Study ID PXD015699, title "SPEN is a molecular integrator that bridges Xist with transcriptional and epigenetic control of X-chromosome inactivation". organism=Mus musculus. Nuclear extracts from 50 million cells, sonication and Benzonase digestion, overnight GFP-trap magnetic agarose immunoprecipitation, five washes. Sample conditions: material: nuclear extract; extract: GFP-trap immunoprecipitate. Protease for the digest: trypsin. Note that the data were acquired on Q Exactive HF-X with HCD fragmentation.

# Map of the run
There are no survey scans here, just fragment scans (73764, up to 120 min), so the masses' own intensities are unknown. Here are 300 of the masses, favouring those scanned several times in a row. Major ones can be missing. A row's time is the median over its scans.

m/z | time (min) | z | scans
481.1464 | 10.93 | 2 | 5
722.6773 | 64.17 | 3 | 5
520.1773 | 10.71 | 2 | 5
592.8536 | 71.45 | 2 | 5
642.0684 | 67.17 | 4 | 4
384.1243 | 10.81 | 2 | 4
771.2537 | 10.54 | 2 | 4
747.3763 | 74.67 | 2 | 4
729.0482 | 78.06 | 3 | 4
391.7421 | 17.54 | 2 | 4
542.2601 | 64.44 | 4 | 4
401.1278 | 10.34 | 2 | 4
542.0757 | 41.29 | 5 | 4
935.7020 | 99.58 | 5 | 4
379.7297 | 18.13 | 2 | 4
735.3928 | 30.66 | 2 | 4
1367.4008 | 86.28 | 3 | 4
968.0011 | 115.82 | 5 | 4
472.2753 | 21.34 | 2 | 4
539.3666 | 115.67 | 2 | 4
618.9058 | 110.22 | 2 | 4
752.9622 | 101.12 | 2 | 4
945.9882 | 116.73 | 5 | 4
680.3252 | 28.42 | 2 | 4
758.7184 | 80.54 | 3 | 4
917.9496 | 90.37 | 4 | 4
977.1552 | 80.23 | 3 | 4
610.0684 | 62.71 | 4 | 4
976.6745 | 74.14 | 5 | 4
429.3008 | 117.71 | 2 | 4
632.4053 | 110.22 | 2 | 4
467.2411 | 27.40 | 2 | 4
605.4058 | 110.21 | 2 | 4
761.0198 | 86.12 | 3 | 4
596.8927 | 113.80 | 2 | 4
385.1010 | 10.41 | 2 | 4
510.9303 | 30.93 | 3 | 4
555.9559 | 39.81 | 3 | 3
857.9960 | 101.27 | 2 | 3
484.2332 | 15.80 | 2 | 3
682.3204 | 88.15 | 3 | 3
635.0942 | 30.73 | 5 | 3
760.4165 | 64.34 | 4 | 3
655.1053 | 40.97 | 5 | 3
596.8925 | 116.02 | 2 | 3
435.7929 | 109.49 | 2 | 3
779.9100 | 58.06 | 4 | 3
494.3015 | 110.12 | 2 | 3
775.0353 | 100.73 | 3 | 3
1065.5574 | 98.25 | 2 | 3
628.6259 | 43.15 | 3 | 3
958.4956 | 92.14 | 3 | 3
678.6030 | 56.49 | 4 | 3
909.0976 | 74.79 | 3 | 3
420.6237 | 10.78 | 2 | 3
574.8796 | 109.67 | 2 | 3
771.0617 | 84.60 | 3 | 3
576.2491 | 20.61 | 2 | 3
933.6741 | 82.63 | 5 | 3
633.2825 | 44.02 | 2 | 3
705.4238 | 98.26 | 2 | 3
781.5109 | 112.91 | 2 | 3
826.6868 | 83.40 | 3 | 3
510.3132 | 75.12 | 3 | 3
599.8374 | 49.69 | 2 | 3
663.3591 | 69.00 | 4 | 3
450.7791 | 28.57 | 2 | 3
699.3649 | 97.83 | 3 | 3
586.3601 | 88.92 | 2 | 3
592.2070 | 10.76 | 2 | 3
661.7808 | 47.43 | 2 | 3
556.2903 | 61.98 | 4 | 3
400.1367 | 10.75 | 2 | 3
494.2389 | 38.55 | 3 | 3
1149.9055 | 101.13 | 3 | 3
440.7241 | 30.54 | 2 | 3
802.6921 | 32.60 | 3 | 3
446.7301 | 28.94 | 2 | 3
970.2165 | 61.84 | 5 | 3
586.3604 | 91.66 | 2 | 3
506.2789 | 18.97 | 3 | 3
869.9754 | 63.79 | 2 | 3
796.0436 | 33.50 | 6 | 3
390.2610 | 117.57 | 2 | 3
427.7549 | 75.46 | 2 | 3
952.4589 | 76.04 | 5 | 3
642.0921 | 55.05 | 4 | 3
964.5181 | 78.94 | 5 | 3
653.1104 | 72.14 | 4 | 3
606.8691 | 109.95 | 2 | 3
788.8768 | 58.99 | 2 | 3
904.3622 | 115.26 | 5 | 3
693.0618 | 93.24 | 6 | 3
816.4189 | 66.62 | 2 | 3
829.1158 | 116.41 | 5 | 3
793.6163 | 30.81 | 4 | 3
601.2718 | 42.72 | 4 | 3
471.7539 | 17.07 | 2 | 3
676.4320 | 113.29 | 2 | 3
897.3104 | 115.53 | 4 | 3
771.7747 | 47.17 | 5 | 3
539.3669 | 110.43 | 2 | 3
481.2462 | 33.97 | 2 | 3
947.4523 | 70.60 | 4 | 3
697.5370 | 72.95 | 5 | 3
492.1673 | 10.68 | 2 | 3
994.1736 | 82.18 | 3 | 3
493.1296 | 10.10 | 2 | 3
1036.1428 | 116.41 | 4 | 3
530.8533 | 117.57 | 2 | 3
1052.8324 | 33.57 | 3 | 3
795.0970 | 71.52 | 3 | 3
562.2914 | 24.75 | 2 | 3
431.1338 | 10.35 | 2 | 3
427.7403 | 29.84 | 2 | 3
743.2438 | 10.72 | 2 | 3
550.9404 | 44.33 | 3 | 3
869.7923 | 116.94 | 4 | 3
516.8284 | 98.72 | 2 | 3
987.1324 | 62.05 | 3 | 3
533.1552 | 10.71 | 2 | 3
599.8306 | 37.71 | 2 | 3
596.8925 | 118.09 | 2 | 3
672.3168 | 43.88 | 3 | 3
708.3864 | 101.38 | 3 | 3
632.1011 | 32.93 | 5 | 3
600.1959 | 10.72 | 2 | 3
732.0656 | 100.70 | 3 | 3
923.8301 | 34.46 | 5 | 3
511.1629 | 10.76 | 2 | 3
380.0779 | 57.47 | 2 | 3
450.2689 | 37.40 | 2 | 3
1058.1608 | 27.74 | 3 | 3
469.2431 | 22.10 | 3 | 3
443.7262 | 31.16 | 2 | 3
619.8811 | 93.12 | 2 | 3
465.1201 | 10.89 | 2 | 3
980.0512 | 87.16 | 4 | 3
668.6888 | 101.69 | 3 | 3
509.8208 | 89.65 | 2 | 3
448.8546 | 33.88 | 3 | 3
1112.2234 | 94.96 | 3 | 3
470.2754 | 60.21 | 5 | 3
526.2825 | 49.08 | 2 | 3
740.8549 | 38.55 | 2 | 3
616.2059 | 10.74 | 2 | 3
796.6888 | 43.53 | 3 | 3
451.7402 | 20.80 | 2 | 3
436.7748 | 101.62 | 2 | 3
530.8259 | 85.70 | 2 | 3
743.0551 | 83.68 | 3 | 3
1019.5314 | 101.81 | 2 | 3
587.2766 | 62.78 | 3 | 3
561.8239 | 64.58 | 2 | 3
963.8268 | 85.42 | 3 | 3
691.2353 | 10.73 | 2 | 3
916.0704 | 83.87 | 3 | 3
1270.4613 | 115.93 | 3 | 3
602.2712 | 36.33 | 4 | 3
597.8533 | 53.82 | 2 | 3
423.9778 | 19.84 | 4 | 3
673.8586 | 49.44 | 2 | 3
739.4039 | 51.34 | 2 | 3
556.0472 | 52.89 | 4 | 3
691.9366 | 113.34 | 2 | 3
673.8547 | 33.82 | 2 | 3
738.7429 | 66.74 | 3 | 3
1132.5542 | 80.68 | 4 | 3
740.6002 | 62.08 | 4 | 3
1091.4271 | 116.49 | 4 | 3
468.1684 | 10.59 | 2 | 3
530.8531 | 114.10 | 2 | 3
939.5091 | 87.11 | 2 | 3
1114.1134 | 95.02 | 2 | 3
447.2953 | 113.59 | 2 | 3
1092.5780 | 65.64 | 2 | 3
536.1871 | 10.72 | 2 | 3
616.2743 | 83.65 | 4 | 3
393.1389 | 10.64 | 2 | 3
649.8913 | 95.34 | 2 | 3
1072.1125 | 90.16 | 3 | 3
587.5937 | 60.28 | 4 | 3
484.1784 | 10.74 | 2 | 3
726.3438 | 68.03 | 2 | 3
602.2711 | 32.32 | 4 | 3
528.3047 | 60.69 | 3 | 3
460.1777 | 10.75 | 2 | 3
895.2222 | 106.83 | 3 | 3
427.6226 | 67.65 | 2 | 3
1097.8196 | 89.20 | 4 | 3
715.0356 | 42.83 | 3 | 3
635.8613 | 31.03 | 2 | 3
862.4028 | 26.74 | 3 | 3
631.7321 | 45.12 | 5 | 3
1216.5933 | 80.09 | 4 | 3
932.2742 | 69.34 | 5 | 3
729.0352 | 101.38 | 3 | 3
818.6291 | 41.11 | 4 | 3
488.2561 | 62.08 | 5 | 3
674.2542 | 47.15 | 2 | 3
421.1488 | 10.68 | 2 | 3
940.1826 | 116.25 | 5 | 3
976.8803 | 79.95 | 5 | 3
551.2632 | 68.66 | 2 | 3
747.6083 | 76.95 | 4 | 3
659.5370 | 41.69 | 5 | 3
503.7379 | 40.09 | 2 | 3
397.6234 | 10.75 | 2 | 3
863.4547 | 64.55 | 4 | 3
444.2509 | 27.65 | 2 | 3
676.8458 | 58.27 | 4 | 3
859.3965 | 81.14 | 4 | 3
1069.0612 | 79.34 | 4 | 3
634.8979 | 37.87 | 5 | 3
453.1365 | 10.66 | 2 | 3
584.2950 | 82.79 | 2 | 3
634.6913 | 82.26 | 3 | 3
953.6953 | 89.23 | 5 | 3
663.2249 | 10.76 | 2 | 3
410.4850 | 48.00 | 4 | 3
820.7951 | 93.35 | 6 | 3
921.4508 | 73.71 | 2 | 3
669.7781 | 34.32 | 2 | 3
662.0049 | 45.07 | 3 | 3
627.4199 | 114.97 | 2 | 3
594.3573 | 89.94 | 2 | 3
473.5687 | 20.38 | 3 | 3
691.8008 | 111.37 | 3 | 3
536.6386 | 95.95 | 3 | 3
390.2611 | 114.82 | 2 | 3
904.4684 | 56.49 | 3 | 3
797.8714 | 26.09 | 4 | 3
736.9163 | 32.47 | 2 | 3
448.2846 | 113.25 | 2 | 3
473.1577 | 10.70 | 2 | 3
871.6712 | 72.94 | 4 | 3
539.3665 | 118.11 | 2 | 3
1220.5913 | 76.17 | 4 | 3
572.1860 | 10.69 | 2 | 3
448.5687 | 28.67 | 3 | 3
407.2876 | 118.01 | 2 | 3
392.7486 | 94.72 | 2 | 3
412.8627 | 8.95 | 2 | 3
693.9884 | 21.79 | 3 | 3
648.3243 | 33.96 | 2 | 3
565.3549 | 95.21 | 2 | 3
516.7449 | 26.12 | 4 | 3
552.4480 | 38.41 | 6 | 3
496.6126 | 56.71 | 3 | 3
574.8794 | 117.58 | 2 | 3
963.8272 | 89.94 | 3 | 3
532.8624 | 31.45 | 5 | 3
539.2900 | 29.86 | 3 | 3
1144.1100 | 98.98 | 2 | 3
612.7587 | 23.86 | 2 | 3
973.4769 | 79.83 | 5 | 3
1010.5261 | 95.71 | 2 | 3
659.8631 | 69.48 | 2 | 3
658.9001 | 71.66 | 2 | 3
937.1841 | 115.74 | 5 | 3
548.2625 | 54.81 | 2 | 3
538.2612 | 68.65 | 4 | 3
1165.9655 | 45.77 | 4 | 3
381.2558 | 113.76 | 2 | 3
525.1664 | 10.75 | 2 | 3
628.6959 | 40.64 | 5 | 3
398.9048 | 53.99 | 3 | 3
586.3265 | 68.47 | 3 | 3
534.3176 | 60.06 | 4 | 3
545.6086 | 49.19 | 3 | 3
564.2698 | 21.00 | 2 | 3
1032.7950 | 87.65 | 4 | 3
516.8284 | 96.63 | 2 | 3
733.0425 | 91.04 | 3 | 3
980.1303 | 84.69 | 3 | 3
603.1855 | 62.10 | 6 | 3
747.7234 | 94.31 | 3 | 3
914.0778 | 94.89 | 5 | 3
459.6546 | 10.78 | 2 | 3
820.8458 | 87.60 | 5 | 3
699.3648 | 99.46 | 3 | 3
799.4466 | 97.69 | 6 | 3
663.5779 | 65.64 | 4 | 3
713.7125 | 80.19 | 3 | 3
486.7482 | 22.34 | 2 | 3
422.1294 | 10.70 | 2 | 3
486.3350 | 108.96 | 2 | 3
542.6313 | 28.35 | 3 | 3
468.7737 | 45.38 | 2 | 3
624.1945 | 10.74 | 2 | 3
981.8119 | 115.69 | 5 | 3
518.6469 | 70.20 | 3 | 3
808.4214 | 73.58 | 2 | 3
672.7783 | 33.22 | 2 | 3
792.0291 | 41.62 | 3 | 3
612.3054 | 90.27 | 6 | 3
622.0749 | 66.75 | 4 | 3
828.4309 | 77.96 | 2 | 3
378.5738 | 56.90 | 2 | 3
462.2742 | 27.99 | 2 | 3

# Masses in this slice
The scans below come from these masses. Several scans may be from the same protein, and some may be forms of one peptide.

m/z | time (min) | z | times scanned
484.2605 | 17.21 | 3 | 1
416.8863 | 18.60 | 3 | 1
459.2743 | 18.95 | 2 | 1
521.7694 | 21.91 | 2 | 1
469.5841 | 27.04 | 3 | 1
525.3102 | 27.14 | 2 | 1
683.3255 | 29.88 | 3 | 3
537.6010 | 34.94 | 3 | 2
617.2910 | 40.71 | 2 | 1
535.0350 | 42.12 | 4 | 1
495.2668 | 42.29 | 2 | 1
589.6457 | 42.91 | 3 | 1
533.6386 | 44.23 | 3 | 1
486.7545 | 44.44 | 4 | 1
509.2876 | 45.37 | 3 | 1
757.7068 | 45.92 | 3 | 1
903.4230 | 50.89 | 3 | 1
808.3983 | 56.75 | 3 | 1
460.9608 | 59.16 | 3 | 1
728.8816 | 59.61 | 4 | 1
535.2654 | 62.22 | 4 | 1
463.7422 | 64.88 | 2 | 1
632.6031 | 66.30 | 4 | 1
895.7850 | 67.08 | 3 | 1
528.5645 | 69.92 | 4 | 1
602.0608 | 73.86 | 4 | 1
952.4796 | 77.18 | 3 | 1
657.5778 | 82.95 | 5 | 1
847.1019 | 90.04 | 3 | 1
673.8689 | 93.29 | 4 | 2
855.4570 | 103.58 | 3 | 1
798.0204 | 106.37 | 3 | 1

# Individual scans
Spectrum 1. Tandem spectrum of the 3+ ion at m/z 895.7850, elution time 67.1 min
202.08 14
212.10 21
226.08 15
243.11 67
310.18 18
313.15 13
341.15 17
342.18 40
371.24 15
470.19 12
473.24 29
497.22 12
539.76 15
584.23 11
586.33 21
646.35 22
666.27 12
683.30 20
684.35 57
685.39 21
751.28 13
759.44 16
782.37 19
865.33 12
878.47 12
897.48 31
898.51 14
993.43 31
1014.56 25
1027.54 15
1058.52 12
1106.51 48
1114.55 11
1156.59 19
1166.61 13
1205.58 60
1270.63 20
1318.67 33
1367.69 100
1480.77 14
Peptide matches:
1) NSEEQYNKIVIPNEENVVIYYK | secure
Ions assigned: 310.18 -> y2; 473.24 -> y3; 586.33 -> y4; 685.39 -> y5; 898.51 -> y7; 1027.54 -> y8; 1156.59 -> y9; 1270.63 -> y10; 1367.69 -> y11; 684.35 -> y11++; 1480.77 -> y12; 202.08 -> b2; 865.33 -> b7; 993.43 -> b8; 497.22 -> b8++; 1106.51 -> b9; 1205.58 -> b10; 1318.67 -> b11; 212.10 -> int. PN; 341.15 -> int. PNE; 470.19 -> int. PNEE; 584.23 -> int. PNEEN; 683.30 -> int. PNEENV

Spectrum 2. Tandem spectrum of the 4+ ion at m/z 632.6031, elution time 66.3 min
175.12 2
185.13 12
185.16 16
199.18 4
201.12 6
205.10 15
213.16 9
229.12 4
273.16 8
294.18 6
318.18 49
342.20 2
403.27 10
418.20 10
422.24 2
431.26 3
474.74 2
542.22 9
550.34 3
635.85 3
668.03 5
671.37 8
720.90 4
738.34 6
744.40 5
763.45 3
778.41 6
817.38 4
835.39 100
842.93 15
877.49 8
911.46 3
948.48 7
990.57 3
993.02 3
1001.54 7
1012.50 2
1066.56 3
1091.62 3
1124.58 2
Peptide matches:
1) ALIVEPSRELAEQTLNNVKQFK | probable
Ions assigned: 294.18 -> y2; 422.24 -> y3; 550.34 -> y4; 763.45 -> y6; 877.49 -> y7; 990.57 -> y8; 1091.62 -> y9; 1001.54 -> y17++; 668.03 -> y17+++; 185.13 -> b2; 993.02 -> y17-NH3++

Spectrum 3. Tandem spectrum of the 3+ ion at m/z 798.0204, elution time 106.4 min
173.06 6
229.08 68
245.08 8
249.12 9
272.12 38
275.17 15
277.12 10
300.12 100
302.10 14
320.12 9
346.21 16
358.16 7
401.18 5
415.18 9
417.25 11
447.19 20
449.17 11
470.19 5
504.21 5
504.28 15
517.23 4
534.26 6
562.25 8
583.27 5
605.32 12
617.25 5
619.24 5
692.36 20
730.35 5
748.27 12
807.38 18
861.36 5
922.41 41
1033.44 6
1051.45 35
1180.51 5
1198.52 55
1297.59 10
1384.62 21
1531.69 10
Peptide matches:
1) [Acetyl]-ADAFGDELFSVFEDDSTSAAGAK | secure
Ions assigned: 275.17 -> y3; 346.21 -> y4; 417.25 -> y5; 504.28 -> y6; 605.32 -> y7; 692.36 -> y8; 807.38 -> y9; 922.41 -> y10; 1051.45 -> y11; 1198.52 -> y12; 1297.59 -> y13; 1384.62 -> y14; 1531.69 -> y15; 229.08 -> b2; 300.12 -> b3; 447.19 -> b4; 504.21 -> b5; 619.24 -> b6; 748.27 -> b7; 861.36 -> b8; 1033.44 -> y11-H2O; 1180.51 -> y12-H2O; 272.12 -> a3; 173.06 -> int. GD; 245.08 -> int. DE; 249.12 -> int. FE-CO; 277.12 -> int. FE; 302.10 -> int. GDE; 320.12 -> int. FGD; 358.16 -> int. DEL; 415.18 -> int. GDEL; 449.17 -> int. FGDE

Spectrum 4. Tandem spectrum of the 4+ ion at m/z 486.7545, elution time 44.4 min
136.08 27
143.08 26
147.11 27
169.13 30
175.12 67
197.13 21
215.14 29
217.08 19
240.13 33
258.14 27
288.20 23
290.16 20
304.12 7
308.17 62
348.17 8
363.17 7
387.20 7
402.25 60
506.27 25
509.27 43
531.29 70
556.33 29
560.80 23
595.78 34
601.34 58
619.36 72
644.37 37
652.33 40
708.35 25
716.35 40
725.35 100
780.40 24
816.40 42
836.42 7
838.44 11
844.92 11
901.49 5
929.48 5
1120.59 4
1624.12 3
Peptide matches:
1) AALEKQIEEVNEQMRR | probable
Ions assigned: 175.12 -> y1; 595.78 -> y9++; 652.33 -> y10++; 716.35 -> y11++; 780.40 -> y12++; 844.92 -> y13++; 143.08 -> b2; 836.42 -> y13-NH3++

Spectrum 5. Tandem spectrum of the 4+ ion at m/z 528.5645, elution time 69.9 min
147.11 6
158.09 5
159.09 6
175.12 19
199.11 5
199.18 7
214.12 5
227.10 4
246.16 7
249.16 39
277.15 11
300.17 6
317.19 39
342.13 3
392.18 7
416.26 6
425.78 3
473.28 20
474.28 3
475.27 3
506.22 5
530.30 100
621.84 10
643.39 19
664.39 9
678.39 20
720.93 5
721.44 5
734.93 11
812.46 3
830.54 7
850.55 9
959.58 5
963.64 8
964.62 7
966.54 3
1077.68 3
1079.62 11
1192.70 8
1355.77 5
Peptide matches:
1) YIDNPKLRELLIIGGVAAR | secure
Ions assigned: 175.12 -> y1; 246.16 -> y2; 317.19 -> y3; 416.26 -> y4; 473.28 -> y5; 530.30 -> y6; 643.39 -> y7; 277.15 -> b2; 392.18 -> b3; 506.22 -> b4; 621.84 -> b10++; 1355.77 -> b11; 678.39 -> b11++; 734.93 -> b12++; 158.09 -> y1-NH3; 300.17 -> y3-NH3; 249.16 -> a2; 214.12 -> int. GGV

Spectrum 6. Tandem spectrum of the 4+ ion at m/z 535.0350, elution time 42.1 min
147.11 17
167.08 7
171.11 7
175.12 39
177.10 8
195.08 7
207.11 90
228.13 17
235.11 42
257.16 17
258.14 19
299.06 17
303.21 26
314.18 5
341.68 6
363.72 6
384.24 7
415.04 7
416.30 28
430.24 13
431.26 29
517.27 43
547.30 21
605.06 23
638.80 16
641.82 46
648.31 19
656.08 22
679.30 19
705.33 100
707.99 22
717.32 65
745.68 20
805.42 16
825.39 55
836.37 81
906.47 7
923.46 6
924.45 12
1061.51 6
Peptide matches:
1) LRNYYDVHKELFQGVQK | probable
Ions assigned: 147.11 -> y1; 431.26 -> y4; 384.24 -> b3; 547.30 -> b4; 825.39 -> b6; 924.45 -> b7; 1061.51 -> b8; 257.16 -> y2-H2O; 258.14 -> y2-NH3; 923.46 -> b15-NH3++
Probable co-eluting peptide: SFMGMSSAPR (2+, m/z 535.74): 175.12 -> y1; 235.11 -> b2; 430.24 -> y4; 517.27 -> y5; 648.31 -> y6; 705.33 -> y7; 836.37 -> y8

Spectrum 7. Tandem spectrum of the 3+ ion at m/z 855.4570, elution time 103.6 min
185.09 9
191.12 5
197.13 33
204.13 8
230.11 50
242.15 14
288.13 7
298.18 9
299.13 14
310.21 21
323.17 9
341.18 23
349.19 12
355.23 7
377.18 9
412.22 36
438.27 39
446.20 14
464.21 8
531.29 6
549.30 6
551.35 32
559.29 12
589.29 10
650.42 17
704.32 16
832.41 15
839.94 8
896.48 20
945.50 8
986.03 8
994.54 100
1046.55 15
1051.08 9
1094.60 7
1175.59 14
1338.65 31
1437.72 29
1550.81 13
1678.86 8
Peptide matches:
1) TGAFSIPVIQIVYETLKDQQEGK | secure
Ions assigned: 204.13 -> y2; 589.29 -> y5; 704.32 -> y6; 832.41 -> y7; 945.50 -> y8; 1046.55 -> y9; 1175.59 -> y10; 1338.65 -> y11; 1437.72 -> y12; 1550.81 -> y13; 1678.86 -> y14; 839.94 -> y14++; 896.48 -> y15++; 994.54 -> y17++; 1051.08 -> y18++; 1094.60 -> y19++; 230.11 -> b3; 377.18 -> b4; 464.21 -> b5; 986.03 -> y17-NH3++; 446.20 -> b5-H2O; 559.29 -> b6-H2O; 349.19 -> a4; 197.13 -> int. PV; 242.15 -> int. IQ; 298.18 -> int. SIP; 310.21 -> int. IPV; 355.23 -> int. IQI; 438.27 -> int. PVIQ; 551.35 -> int. PVIQI; 650.42 -> int. PVIQIV

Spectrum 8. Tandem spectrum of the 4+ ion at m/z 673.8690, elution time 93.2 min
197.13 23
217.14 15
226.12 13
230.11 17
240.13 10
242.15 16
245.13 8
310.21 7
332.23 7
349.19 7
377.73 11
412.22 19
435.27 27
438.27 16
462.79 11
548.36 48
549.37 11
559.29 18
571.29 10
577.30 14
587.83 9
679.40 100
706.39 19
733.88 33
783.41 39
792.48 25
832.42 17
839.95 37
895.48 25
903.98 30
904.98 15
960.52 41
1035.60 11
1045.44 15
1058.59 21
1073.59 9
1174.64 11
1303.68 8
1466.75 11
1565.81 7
Against scan 7, the neutral mass is about 128.10 Da heavier. Recurring here: scan 7's b3. Shifted by that mass: scan 7's y2 to 332.23 (y3 here), y6 to 832.42 (y7 here), y7 to 960.52 (y8 here), y8 to 1073.59 (y9 here), y9 to 1174.64 (y10 here).
Peptide matches:
1) TGAFSIPVIQIVYETLKDQQEGKK | secure
Ions assigned: 332.23 -> y3; 832.42 -> y7; 960.52 -> y8; 1073.59 -> y9; 1174.64 -> y10; 587.83 -> y10++; 1303.68 -> y11; 1466.75 -> y12; 733.88 -> y12++; 1565.81 -> y13; 783.41 -> y13++; 839.95 -> y14++; 903.98 -> y15++; 1058.59 -> y18++; 230.11 -> b3; 577.30 -> b6; 895.48 -> y15-NH3++; 559.29 -> b6-H2O; 197.13 -> int. PV; 242.15 -> int. IQ; 310.21 -> int. IPV; 438.27 -> int. PVIQ

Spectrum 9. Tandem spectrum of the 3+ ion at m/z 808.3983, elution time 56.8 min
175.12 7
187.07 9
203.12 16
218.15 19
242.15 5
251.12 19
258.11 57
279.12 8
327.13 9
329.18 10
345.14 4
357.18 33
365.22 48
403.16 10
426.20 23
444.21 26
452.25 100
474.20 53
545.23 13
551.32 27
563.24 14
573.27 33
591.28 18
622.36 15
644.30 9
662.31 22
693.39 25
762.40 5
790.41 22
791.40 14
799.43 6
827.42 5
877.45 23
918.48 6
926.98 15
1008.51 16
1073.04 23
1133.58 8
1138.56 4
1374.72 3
Peptide matches:
1) FMEYVTEQWELHRLEKER | probable
Ions assigned: 175.12 -> y1; 762.40 -> y11++; 877.45 -> y13++; 926.98 -> y14++; 1008.51 -> y15++; 1073.04 -> y16++; 1138.56 -> y17++; 279.12 -> b2; 329.18 -> y5-NH3++; 918.48 -> y14-NH3++; 251.12 -> a2

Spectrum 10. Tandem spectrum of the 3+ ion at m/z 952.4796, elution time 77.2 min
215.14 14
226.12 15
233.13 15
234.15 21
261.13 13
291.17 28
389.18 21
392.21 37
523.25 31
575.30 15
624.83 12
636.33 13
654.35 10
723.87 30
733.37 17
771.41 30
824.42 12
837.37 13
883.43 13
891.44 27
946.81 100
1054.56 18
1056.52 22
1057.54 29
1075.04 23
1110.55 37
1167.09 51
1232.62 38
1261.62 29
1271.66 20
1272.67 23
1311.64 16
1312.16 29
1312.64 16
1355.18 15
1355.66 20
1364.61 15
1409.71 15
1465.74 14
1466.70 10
Peptide matches:
1) ELWDRLQIPEEEREPVEAIMTGSK | probable
Ions assigned: 234.15 -> y2; 291.17 -> y3; 392.21 -> y4; 523.25 -> y5; 723.87 -> y13++; 1054.56 -> b8; 1409.71 -> b11; 1075.04 -> b17++; 1110.55 -> b18++; 1167.09 -> b19++; 1232.62 -> b20++; 1311.64 -> b22++; 1355.18 -> b23++; 215.14 -> a2; 946.81 -> parent-NH3+++

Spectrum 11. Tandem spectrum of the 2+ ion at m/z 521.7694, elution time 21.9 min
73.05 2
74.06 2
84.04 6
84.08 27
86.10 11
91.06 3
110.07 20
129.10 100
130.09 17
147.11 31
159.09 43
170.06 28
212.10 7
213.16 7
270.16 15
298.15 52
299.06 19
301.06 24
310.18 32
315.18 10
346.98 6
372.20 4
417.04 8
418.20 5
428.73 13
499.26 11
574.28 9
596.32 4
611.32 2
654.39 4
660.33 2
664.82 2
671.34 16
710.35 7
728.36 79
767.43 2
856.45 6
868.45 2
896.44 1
Peptide matches:
1) WKGPPGSADK | secure
Ions assigned: 147.11 -> y1; 574.28 -> y6; 671.34 -> y7; 728.36 -> y8; 856.45 -> y9; 428.73 -> y9++; 315.18 -> b2; 372.20 -> b3; 129.10 -> y1-H2O; 130.09 -> y1-NH3; 710.35 -> y8-H2O; 298.15 -> b2-NH3; 84.08 -> immonium K-NH3; 159.09 -> immonium W

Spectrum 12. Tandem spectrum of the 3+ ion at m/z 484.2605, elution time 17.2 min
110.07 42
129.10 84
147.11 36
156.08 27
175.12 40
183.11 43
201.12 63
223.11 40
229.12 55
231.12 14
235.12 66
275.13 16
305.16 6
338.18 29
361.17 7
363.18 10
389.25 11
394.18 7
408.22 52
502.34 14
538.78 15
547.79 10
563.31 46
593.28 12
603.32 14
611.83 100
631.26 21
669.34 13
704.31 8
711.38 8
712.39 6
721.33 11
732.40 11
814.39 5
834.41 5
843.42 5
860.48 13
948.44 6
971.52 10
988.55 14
Peptide matches:
1) LDPHQKDDINKK | secure
Ions assigned: 147.11 -> y1; 389.25 -> y3; 502.34 -> y4; 732.40 -> y6; 860.48 -> y7; 988.55 -> y8; 563.31 -> y9++; 611.83 -> y10++; 408.22 -> y10+++; 669.34 -> y11++; 229.12 -> b2; 834.41 -> b7; 129.10 -> y1-H2O; 971.52 -> y8-NH3; 603.32 -> y10-NH3++; 201.12 -> a2; 235.12 -> int. PH; 363.18 -> int. PHQ; 721.33 -> int. PHQKDD; 110.07 -> immonium H

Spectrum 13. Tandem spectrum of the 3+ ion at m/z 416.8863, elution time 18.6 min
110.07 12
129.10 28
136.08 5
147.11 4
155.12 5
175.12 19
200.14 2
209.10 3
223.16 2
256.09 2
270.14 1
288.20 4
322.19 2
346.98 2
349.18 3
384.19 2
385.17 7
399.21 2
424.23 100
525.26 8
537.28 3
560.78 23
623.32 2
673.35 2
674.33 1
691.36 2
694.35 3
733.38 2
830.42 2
Peptide matches:
1) KASDPGRFTNR | secure
Ions assigned: 175.12 -> y1; 537.28 -> y4; 424.23 -> y7++; 525.26 -> y9++; 560.78 -> y10++; 200.14 -> b2; 733.38 -> y6-NH3; 830.42 -> y7-NH3; 270.14 -> b3-NH3; 384.19 -> b4-H2O; 385.17 -> b4-NH3; 673.35 -> int. PGRFTN

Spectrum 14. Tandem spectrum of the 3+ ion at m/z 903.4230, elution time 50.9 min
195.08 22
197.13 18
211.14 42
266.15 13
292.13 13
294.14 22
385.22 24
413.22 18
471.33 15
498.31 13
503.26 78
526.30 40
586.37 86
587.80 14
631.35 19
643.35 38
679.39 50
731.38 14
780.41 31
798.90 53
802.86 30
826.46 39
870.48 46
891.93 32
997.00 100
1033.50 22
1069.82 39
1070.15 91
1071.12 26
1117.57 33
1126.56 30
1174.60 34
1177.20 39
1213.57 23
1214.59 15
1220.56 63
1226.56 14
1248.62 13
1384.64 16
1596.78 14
Peptide matches:
1) DALQREEELEGNYQESWKPSGSR | uncertain
Ions assigned: 503.26 -> y5; 631.35 -> y6; 1033.50 -> y9; 1213.57 -> b10; 1384.64 -> b12

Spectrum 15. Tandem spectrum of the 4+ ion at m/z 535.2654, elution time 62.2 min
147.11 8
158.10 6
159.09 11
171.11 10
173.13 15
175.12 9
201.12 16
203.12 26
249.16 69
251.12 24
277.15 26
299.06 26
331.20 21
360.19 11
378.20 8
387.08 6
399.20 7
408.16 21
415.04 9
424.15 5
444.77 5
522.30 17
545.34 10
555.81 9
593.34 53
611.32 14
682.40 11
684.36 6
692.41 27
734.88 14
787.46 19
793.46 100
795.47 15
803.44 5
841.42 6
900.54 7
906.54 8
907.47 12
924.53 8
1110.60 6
Peptide matches:
1) FMEYVTEQWELHRLEK | secure
Ions assigned: 147.11 -> y1; 545.34 -> y4; 682.40 -> y5; 924.53 -> y7; 1110.60 -> y8; 555.81 -> y8++; 684.36 -> y10++; 734.88 -> y11++; 408.16 -> b3; 611.32 -> y9-NH3++; 251.12 -> a2; 424.15 -> int. MEY; 159.09 -> immonium W

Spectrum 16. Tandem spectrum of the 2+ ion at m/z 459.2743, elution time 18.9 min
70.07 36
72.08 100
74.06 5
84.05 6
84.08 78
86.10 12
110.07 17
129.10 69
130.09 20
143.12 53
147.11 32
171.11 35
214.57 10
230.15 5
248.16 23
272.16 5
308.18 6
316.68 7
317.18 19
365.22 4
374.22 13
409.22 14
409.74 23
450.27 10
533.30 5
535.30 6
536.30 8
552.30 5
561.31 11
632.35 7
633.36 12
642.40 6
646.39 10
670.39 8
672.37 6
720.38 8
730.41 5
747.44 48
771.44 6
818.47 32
Peptide matches:
1) VATLRETK | secure
Ions assigned: 147.11 -> y1; 248.16 -> y2; 533.30 -> y4; 646.39 -> y5; 747.44 -> y6; 374.22 -> y6++; 818.47 -> y7; 409.74 -> y7++; 171.11 -> b2; 272.16 -> b3; 670.39 -> b6; 771.44 -> b7; 129.10 -> y1-H2O; 130.09 -> y1-NH3; 230.15 -> y2-H2O; 730.41 -> y6-NH3; 365.22 -> y6-H2O++; 143.12 -> a2; 642.40 -> a6; 450.27 -> parent-H2O++; 72.08 -> immonium V; 74.06 -> immonium T; 84.05 -> immonium E-H2O; 84.08 -> immonium K-NH3; 86.10 -> immonium L/I

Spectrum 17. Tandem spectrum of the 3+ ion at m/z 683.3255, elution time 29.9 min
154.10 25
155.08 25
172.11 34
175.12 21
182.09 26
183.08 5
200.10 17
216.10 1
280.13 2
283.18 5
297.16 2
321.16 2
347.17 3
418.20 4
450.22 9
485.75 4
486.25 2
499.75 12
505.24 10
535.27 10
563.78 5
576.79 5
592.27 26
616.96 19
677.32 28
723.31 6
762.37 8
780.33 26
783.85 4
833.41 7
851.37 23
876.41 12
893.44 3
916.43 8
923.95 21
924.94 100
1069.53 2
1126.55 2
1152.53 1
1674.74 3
Peptide matches: no reliable match

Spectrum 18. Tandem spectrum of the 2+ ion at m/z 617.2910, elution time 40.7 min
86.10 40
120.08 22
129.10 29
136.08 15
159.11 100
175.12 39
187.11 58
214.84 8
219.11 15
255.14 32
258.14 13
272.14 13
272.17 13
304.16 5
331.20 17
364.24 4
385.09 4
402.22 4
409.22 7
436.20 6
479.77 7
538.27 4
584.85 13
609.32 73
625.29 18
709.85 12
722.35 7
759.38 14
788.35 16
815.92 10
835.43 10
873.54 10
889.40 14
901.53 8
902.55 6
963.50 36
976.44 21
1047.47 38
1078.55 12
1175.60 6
Peptide matches:
1) SVASTYSEFSR | secure
Ions assigned: 175.12 -> y1; 409.22 -> y3; 538.27 -> y4; 625.29 -> y5; 788.35 -> y6; 889.40 -> y7; 976.44 -> y8; 1047.47 -> y9; 187.11 -> b2; 258.14 -> b3; 436.20 -> y7-H2O++; 159.11 -> a2; 120.08 -> immonium F; 136.08 -> immonium Y

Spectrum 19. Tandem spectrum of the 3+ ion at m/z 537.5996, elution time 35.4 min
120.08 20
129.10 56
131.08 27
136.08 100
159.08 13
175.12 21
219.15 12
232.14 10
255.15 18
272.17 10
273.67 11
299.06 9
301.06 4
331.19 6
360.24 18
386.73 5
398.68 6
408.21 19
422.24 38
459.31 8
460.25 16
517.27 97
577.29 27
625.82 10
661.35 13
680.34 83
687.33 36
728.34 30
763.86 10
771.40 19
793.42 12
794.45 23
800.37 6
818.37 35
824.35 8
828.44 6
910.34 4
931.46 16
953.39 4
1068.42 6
Peptide matches:
1) KQTEAEMLYGSTPR | secure
Ions assigned: 175.12 -> y1; 272.17 -> y2; 460.25 -> y4; 517.27 -> y5; 680.34 -> y6; 793.42 -> y7; 687.33 -> b6; 818.37 -> b7; 931.46 -> b8; 255.15 -> y2-NH3; 120.08 -> b2-H2O++; 800.37 -> b7-H2O; 136.08 -> immonium Y

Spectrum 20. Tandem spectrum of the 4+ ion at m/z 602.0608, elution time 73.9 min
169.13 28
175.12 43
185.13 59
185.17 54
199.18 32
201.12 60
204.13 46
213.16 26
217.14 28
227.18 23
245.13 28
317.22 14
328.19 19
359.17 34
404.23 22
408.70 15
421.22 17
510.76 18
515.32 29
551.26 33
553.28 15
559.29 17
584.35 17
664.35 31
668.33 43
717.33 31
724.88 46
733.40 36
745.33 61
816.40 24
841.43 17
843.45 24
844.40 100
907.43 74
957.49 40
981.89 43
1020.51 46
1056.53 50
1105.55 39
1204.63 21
Peptide matches:
1) GMDDRGIVILMVDEKMSPTIGK | probable
Ions assigned: 204.13 -> y2; 317.22 -> y3; 515.32 -> y5; 733.40 -> y7; 1105.55 -> y10; 553.28 -> y10++; 1204.63 -> y11; 668.33 -> y12++; 724.88 -> y13++; 745.33 -> b7; 844.40 -> b8; 957.49 -> b9; 201.12 -> y4-NH3++; 584.35 -> y6-H2O; 717.33 -> a7; 816.40 -> a8; 185.17 -> int. IV-CO; 199.18 -> int. IL-CO; 213.16 -> int. IV; 217.14 -> int. LM-CO; 227.18 -> int. IL; 245.13 -> int. LM

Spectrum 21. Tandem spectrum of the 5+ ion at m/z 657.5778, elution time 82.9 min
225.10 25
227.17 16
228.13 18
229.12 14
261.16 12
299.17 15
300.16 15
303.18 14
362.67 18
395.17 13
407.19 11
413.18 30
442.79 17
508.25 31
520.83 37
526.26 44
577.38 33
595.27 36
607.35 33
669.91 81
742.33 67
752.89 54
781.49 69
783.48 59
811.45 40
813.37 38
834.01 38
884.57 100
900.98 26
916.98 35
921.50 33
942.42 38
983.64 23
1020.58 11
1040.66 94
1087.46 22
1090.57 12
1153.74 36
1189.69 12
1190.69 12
Peptide matches: none found

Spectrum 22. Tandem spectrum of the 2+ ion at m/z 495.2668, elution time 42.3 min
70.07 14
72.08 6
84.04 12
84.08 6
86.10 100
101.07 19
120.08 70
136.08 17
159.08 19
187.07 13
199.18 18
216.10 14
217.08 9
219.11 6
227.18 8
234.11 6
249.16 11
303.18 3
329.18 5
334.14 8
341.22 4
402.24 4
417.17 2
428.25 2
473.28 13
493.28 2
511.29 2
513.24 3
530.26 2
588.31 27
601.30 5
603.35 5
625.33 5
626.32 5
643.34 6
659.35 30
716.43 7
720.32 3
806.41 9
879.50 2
Peptide matches:
1) ILNSTNIQS | secure
Ions assigned: 234.11 -> y2; 227.18 -> b2; 341.22 -> b3; 428.25 -> b4; 643.34 -> b6; 216.10 -> y2-H2O; 217.08 -> y2-NH3; 329.18 -> y3-H2O; 511.29 -> b5-H2O; 625.33 -> b6-H2O; 626.32 -> b6-NH3; 199.18 -> a2; 417.17 -> int. NSTN; 84.04 -> immonium Q-NH3; 86.10 -> immonium L/I; 101.07 -> immonium Q

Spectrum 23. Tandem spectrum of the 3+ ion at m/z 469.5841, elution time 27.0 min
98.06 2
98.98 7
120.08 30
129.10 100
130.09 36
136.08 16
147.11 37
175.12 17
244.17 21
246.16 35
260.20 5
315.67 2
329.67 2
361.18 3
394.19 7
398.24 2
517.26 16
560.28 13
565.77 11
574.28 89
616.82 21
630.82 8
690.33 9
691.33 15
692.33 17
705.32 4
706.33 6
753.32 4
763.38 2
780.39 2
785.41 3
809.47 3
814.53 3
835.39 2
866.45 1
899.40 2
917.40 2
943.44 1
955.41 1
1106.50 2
Peptide matches:
1) ESRREEFVNIK | probable
Ions assigned: 147.11 -> y1; 260.20 -> y2; 329.67 -> b5++; 394.19 -> b6++; 517.26 -> b8++; 574.28 -> b9++; 630.82 -> b10++; 129.10 -> y1-H2O; 130.09 -> y1-NH3; 917.40 -> b7-NH3; 565.77 -> b9-NH3++; 361.18 -> int. FVN; 120.08 -> immonium F

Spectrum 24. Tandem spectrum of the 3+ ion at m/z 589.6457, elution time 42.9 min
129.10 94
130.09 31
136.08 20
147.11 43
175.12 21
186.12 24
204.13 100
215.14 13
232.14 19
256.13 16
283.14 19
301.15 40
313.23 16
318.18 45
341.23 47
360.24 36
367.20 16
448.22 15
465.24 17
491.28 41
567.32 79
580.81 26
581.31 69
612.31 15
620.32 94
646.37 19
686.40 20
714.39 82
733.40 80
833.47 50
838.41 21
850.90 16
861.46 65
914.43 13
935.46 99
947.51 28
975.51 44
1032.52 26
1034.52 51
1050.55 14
Peptide matches:
1) RLGFATSSDVIEMKGR | secure
Ions assigned: 175.12 -> y1; 232.14 -> y2; 360.24 -> y3; 491.28 -> y4; 620.32 -> y5; 646.37 -> b6; 733.40 -> b7; 367.20 -> b7++; 935.46 -> b9; 1034.52 -> b10; 465.24 -> y8-H2O++

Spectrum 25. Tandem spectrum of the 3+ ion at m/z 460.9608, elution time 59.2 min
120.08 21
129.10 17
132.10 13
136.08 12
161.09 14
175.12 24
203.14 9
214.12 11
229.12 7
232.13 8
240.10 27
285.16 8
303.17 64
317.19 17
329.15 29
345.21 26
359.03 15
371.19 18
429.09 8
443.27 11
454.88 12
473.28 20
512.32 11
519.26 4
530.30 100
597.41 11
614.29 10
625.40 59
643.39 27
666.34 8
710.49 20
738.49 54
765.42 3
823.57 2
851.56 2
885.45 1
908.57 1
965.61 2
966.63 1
Against scan 5, the neutral mass is about 730.37 Da lighter. Shared peaks include scan 5's y1, y3, y5, y6 and y7. Shifted by that mass: that scan's b11 to 625.40 (b5 here).
Peptide matches:
1) LRELLIIGGVAAR | secure
Ions assigned: 175.12 -> y1; 317.19 -> y3; 473.28 -> y5; 530.30 -> y6; 643.39 -> y7; 512.32 -> b4; 625.40 -> b5; 738.49 -> b6; 851.56 -> b7; 965.61 -> b9; 597.41 -> a5; 710.49 -> a6; 823.57 -> a7; 214.12 -> int. GGV; 285.16 -> int. GGVA

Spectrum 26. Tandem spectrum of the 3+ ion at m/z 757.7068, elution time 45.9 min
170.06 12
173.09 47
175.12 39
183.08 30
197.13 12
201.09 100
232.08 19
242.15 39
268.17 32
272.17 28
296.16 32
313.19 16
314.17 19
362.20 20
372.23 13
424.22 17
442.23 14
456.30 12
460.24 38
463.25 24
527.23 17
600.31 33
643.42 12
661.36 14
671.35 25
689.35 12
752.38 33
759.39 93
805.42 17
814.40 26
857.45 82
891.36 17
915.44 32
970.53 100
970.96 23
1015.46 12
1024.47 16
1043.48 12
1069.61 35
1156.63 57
Peptide matches:
1) EAIQCVDNNQSVLVSAHTSAGK | secure
Ions assigned: 362.20 -> y4; 463.25 -> y5; 600.31 -> y6; 671.35 -> y7; 857.45 -> y9; 970.53 -> y10; 1069.61 -> y11; 1156.63 -> y12; 814.40 -> y16++; 915.44 -> y18++; 201.09 -> b2; 314.17 -> b3; 442.23 -> b4; 970.96 -> y19-NH3++; 183.08 -> b2-H2O; 296.16 -> b3-H2O; 424.22 -> b4-H2O; 527.23 -> b5-H2O; 173.09 -> a2; 232.08 -> int. QC; 242.15 -> int. IQ; 313.19 -> int. AIQ

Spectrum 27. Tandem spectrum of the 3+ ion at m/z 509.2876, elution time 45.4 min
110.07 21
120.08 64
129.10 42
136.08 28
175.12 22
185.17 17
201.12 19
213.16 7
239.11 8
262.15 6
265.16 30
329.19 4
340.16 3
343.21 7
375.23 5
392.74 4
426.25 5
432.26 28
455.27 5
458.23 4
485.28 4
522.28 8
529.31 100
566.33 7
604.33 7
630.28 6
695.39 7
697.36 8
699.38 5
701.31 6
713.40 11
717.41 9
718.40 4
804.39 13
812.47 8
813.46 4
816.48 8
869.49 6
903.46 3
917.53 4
Peptide matches:
1) LLTHTFVGQPGLSR | secure
Ions assigned: 175.12 -> y1; 262.15 -> y2; 375.23 -> y3; 432.26 -> y4; 529.31 -> y5; 265.16 -> y5++; 813.46 -> y8; 566.33 -> b5; 713.40 -> b6; 812.47 -> b7; 869.49 -> b8; 697.36 -> y7-NH3; 695.39 -> b6-H2O; 201.12 -> int. LS; 239.11 -> int. TH; 340.16 -> int. THT; 110.07 -> immonium H; 120.08 -> immonium F

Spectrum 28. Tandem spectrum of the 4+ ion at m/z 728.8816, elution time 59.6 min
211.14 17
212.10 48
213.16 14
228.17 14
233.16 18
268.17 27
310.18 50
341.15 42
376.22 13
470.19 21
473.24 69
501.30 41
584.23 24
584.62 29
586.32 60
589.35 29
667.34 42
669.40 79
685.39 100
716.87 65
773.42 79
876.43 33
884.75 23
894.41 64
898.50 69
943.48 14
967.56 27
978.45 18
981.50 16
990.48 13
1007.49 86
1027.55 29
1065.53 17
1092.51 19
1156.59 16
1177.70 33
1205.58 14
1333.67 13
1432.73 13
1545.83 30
Against scan 1, the neutral mass is about 227.16 Da heavier. Shared peaks include that scan's y2, y3, y4, y5, y7, y8 and y9. Shifted by that mass: scan 1's b9 to 1333.67 (b11 here), b11 to 1545.83 (b13 here).
Peptide matches:
1) VKNSEEQYNKIVIPNEENVVIYYK | secure
Ions assigned: 310.18 -> y2; 473.24 -> y3; 586.32 -> y4; 685.39 -> y5; 898.50 -> y7; 1027.55 -> y8; 1156.59 -> y9; 228.17 -> b2; 978.45 -> b8; 1333.67 -> b11; 667.34 -> b11++; 716.87 -> b12++; 1545.83 -> b13; 773.42 -> b13++; 211.14 -> b2-NH3; 212.10 -> int. PN; 213.16 -> int. IV; 341.15 -> int. PNE; 376.22 -> int. VIY; 470.19 -> int. PNEE; 584.23 -> int. PNEEN

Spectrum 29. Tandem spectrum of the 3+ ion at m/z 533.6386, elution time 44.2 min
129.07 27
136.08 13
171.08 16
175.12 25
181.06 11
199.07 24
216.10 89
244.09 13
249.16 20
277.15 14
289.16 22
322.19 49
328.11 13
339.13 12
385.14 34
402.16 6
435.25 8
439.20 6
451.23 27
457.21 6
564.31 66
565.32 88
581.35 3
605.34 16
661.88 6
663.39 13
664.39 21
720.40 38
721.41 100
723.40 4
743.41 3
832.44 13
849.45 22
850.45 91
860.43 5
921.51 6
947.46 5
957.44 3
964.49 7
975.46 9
Peptide matches:
1) LYIPKDLRPVDNR | probable
Ions assigned: 175.12 -> y1; 289.16 -> y2; 435.25 -> y7++; 605.34 -> y10++; 661.88 -> y11++; 743.41 -> y12++; 277.15 -> b2; 249.16 -> a2; 136.08 -> immonium Y
Probable co-eluting peptide: TNEGVIEFR (2+, m/z 532.77): 216.10 -> b2; 322.19 -> y2; 402.16 -> b4; 451.23 -> y3; 564.31 -> y4; 663.39 -> y5; 720.40 -> y6; 849.45 -> y7

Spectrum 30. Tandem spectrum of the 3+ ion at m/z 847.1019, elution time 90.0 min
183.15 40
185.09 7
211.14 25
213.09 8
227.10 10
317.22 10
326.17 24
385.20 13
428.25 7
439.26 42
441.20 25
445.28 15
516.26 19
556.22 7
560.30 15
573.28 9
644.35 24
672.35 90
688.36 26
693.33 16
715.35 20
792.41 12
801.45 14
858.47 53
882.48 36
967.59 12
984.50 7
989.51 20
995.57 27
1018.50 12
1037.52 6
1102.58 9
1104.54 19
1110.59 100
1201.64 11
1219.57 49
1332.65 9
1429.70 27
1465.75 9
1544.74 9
Peptide matches:
1) RFPDGVPLLDPIDDMGIQDQGLK | secure
Ions assigned: 317.22 -> y3; 445.28 -> y4; 560.30 -> y5; 688.36 -> y6; 801.45 -> y7; 858.47 -> y8; 989.51 -> y9; 1104.54 -> y10; 1219.57 -> y11; 1332.65 -> y12; 1429.70 -> y13; 715.35 -> y13++; 1544.74 -> y14; 516.26 -> b4; 573.28 -> b5; 672.35 -> b6; 385.20 -> b7++; 882.48 -> b8; 995.57 -> b9; 1110.59 -> b10; 428.25 -> y4-NH3; 644.35 -> a6; 183.15 -> int. PL-CO; 185.09 -> int. PD-CO; 211.14 -> int. PL; 213.09 -> int. PD; 326.17 -> int. LDP; 439.26 -> int. PLLD; 441.20 -> int. DPID

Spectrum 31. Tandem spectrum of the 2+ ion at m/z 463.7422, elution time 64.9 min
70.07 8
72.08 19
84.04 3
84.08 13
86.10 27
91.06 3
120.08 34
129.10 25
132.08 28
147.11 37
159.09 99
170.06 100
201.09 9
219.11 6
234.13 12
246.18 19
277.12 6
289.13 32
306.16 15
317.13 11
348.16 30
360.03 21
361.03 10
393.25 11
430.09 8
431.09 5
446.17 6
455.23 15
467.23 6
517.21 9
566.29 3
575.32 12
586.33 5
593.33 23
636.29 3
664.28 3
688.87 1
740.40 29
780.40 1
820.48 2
Peptide matches:
1) WFEAFVK | secure
Ions assigned: 147.11 -> y1; 246.18 -> y2; 393.25 -> y3; 593.33 -> y5; 740.40 -> y6; 129.10 -> y1-H2O; 575.32 -> y5-H2O; 306.16 -> a2; 455.23 -> parent-NH3++; 201.09 -> int. EA; 219.11 -> int. AF; 277.12 -> int. FE; 348.16 -> int. FEA; 72.08 -> immonium V; 84.04 -> immonium E-H2O; 84.08 -> immonium K-NH3; 120.08 -> immonium F; 159.09 -> immonium W

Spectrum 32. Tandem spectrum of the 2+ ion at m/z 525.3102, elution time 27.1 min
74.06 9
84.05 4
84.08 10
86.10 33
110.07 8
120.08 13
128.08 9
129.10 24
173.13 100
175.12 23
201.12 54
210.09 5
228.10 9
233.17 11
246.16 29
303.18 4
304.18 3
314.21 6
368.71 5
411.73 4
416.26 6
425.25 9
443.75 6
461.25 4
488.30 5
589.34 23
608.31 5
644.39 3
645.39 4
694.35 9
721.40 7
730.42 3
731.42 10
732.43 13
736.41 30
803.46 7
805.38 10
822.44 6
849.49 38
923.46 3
Peptide matches:
1) TVLFTNARK | favoured
Ions assigned: 488.30 -> y4; 589.34 -> y5; 736.41 -> y6; 368.71 -> y6++; 849.49 -> y7; 425.25 -> y7++; 201.12 -> b2; 314.21 -> b3; 129.10 -> y1-H2O; 74.06 -> a1; 173.13 -> a2; 84.08 -> immonium K-NH3; 86.10 -> immonium L/I; 120.08 -> immonium F

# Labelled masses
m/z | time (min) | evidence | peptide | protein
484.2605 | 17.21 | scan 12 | LDPHQKDDINKK | Dnajc2
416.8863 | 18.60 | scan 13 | KASDPGRFTNR | Prc1
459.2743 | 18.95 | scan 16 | VATLRETK | Prc1
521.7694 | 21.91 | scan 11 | WKGPPGSADK | Mtrex
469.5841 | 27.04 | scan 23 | ESRREEFVNIK | Prc1
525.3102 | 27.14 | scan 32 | TVLFTNARK (uncertain) | Mtrex, if the peptide is right
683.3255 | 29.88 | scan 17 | unassigned | -
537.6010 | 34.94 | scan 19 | KQTEAEMLYGSTPR | Prc1
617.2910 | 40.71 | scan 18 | SVASTYSEFSR | Prc1
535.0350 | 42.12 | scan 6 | LRNYYDVHKELFQGVQK | Prc1
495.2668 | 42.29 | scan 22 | ILNSTNIQS | Prc1
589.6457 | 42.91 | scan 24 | RLGFATSSDVIEMKGR | Mtrex
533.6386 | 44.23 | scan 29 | LYIPKDLRPVDNR | Mtrex
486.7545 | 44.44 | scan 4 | AALEKQIEEVNEQMRR | Dnajc2
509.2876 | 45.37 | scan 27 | LLTHTFVGQPGLSR | Map4k5
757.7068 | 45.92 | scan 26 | EAIQCVDNNQSVLVSAHTSAGK | Mtrex
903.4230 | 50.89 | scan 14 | DALQREEELEGNYQESWKPSGSR (uncertain) | Eloa, if the peptide is right
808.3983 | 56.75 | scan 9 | FMEYVTEQWELHRLEKER | Prc1
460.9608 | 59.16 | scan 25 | LRELLIIGGVAAR | Ddx1
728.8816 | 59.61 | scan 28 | VKNSEEQYNKIVIPNEENVVIYYK | Mtrex
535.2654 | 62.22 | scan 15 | FMEYVTEQWELHRLEK | Prc1
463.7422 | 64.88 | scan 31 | WFEAFVK | Dnajc2
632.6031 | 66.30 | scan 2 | ALIVEPSRELAEQTLNNVKQFK | Ddx1
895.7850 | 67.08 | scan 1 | NSEEQYNKIVIPNEENVVIYYK | Mtrex
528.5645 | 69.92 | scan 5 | YIDNPKLRELLIIGGVAAR | Ddx1
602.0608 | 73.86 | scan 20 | GMDDRGIVILMVDEKMSPTIGK | Mtrex
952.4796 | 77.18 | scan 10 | ELWDRLQIPEEEREPVEAIMTGSK | Prc1
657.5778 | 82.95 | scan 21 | unassigned | -
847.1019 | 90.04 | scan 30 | RFPDGVPLLDPIDDMGIQDQGLK | Mtrex
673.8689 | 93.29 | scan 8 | TGAFSIPVIQIVYETLKDQQEGKK | Ddx1
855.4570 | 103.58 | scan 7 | TGAFSIPVIQIVYETLKDQQEGK | Ddx1
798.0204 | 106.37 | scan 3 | [Acetyl]-ADAFGDELFSVFEDDSTSAAGAK | Mtrex

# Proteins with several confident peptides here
- Scans 1, 3, 11, 20, 24, 26, 28, 29 and 30: 9 peptides of Exosome RNA helicase MTR4 (Mtrex, Q9CZU3). These scans cover residues 2-24, 32-41, 144-165, 526-547, 603-626, 742-754, 767-789 and 858-873 of its 1040 residues. Scan 32 may belong here too.
- Scans 2, 5, 7, 8 and 25: 5 peptides of ATP-dependent RNA helicase DDX1 (Ddx1, Q91VR5). These scans cover residues 53-76, 289-310 and 312-330 of its 740 residues.
- Scans 4, 12 and 31: 3 peptides of DnaJ homolog subfamily C member 2 (Dnajc2, P54103). These scans cover residues 34-40, 409-424 and 509-520 of its 621 residues.
- Scans 6, 9, 10, 13, 15, 16, 18, 19, 22 and 23: 10 peptides of Protein regulator of cytokinesis 1 (Prc1, Q99K43). These scans cover residues 160-178, 245-268, 341-357, 371-381, 428-445, 456-469, 571-581 and 595-603 of its 603 residues.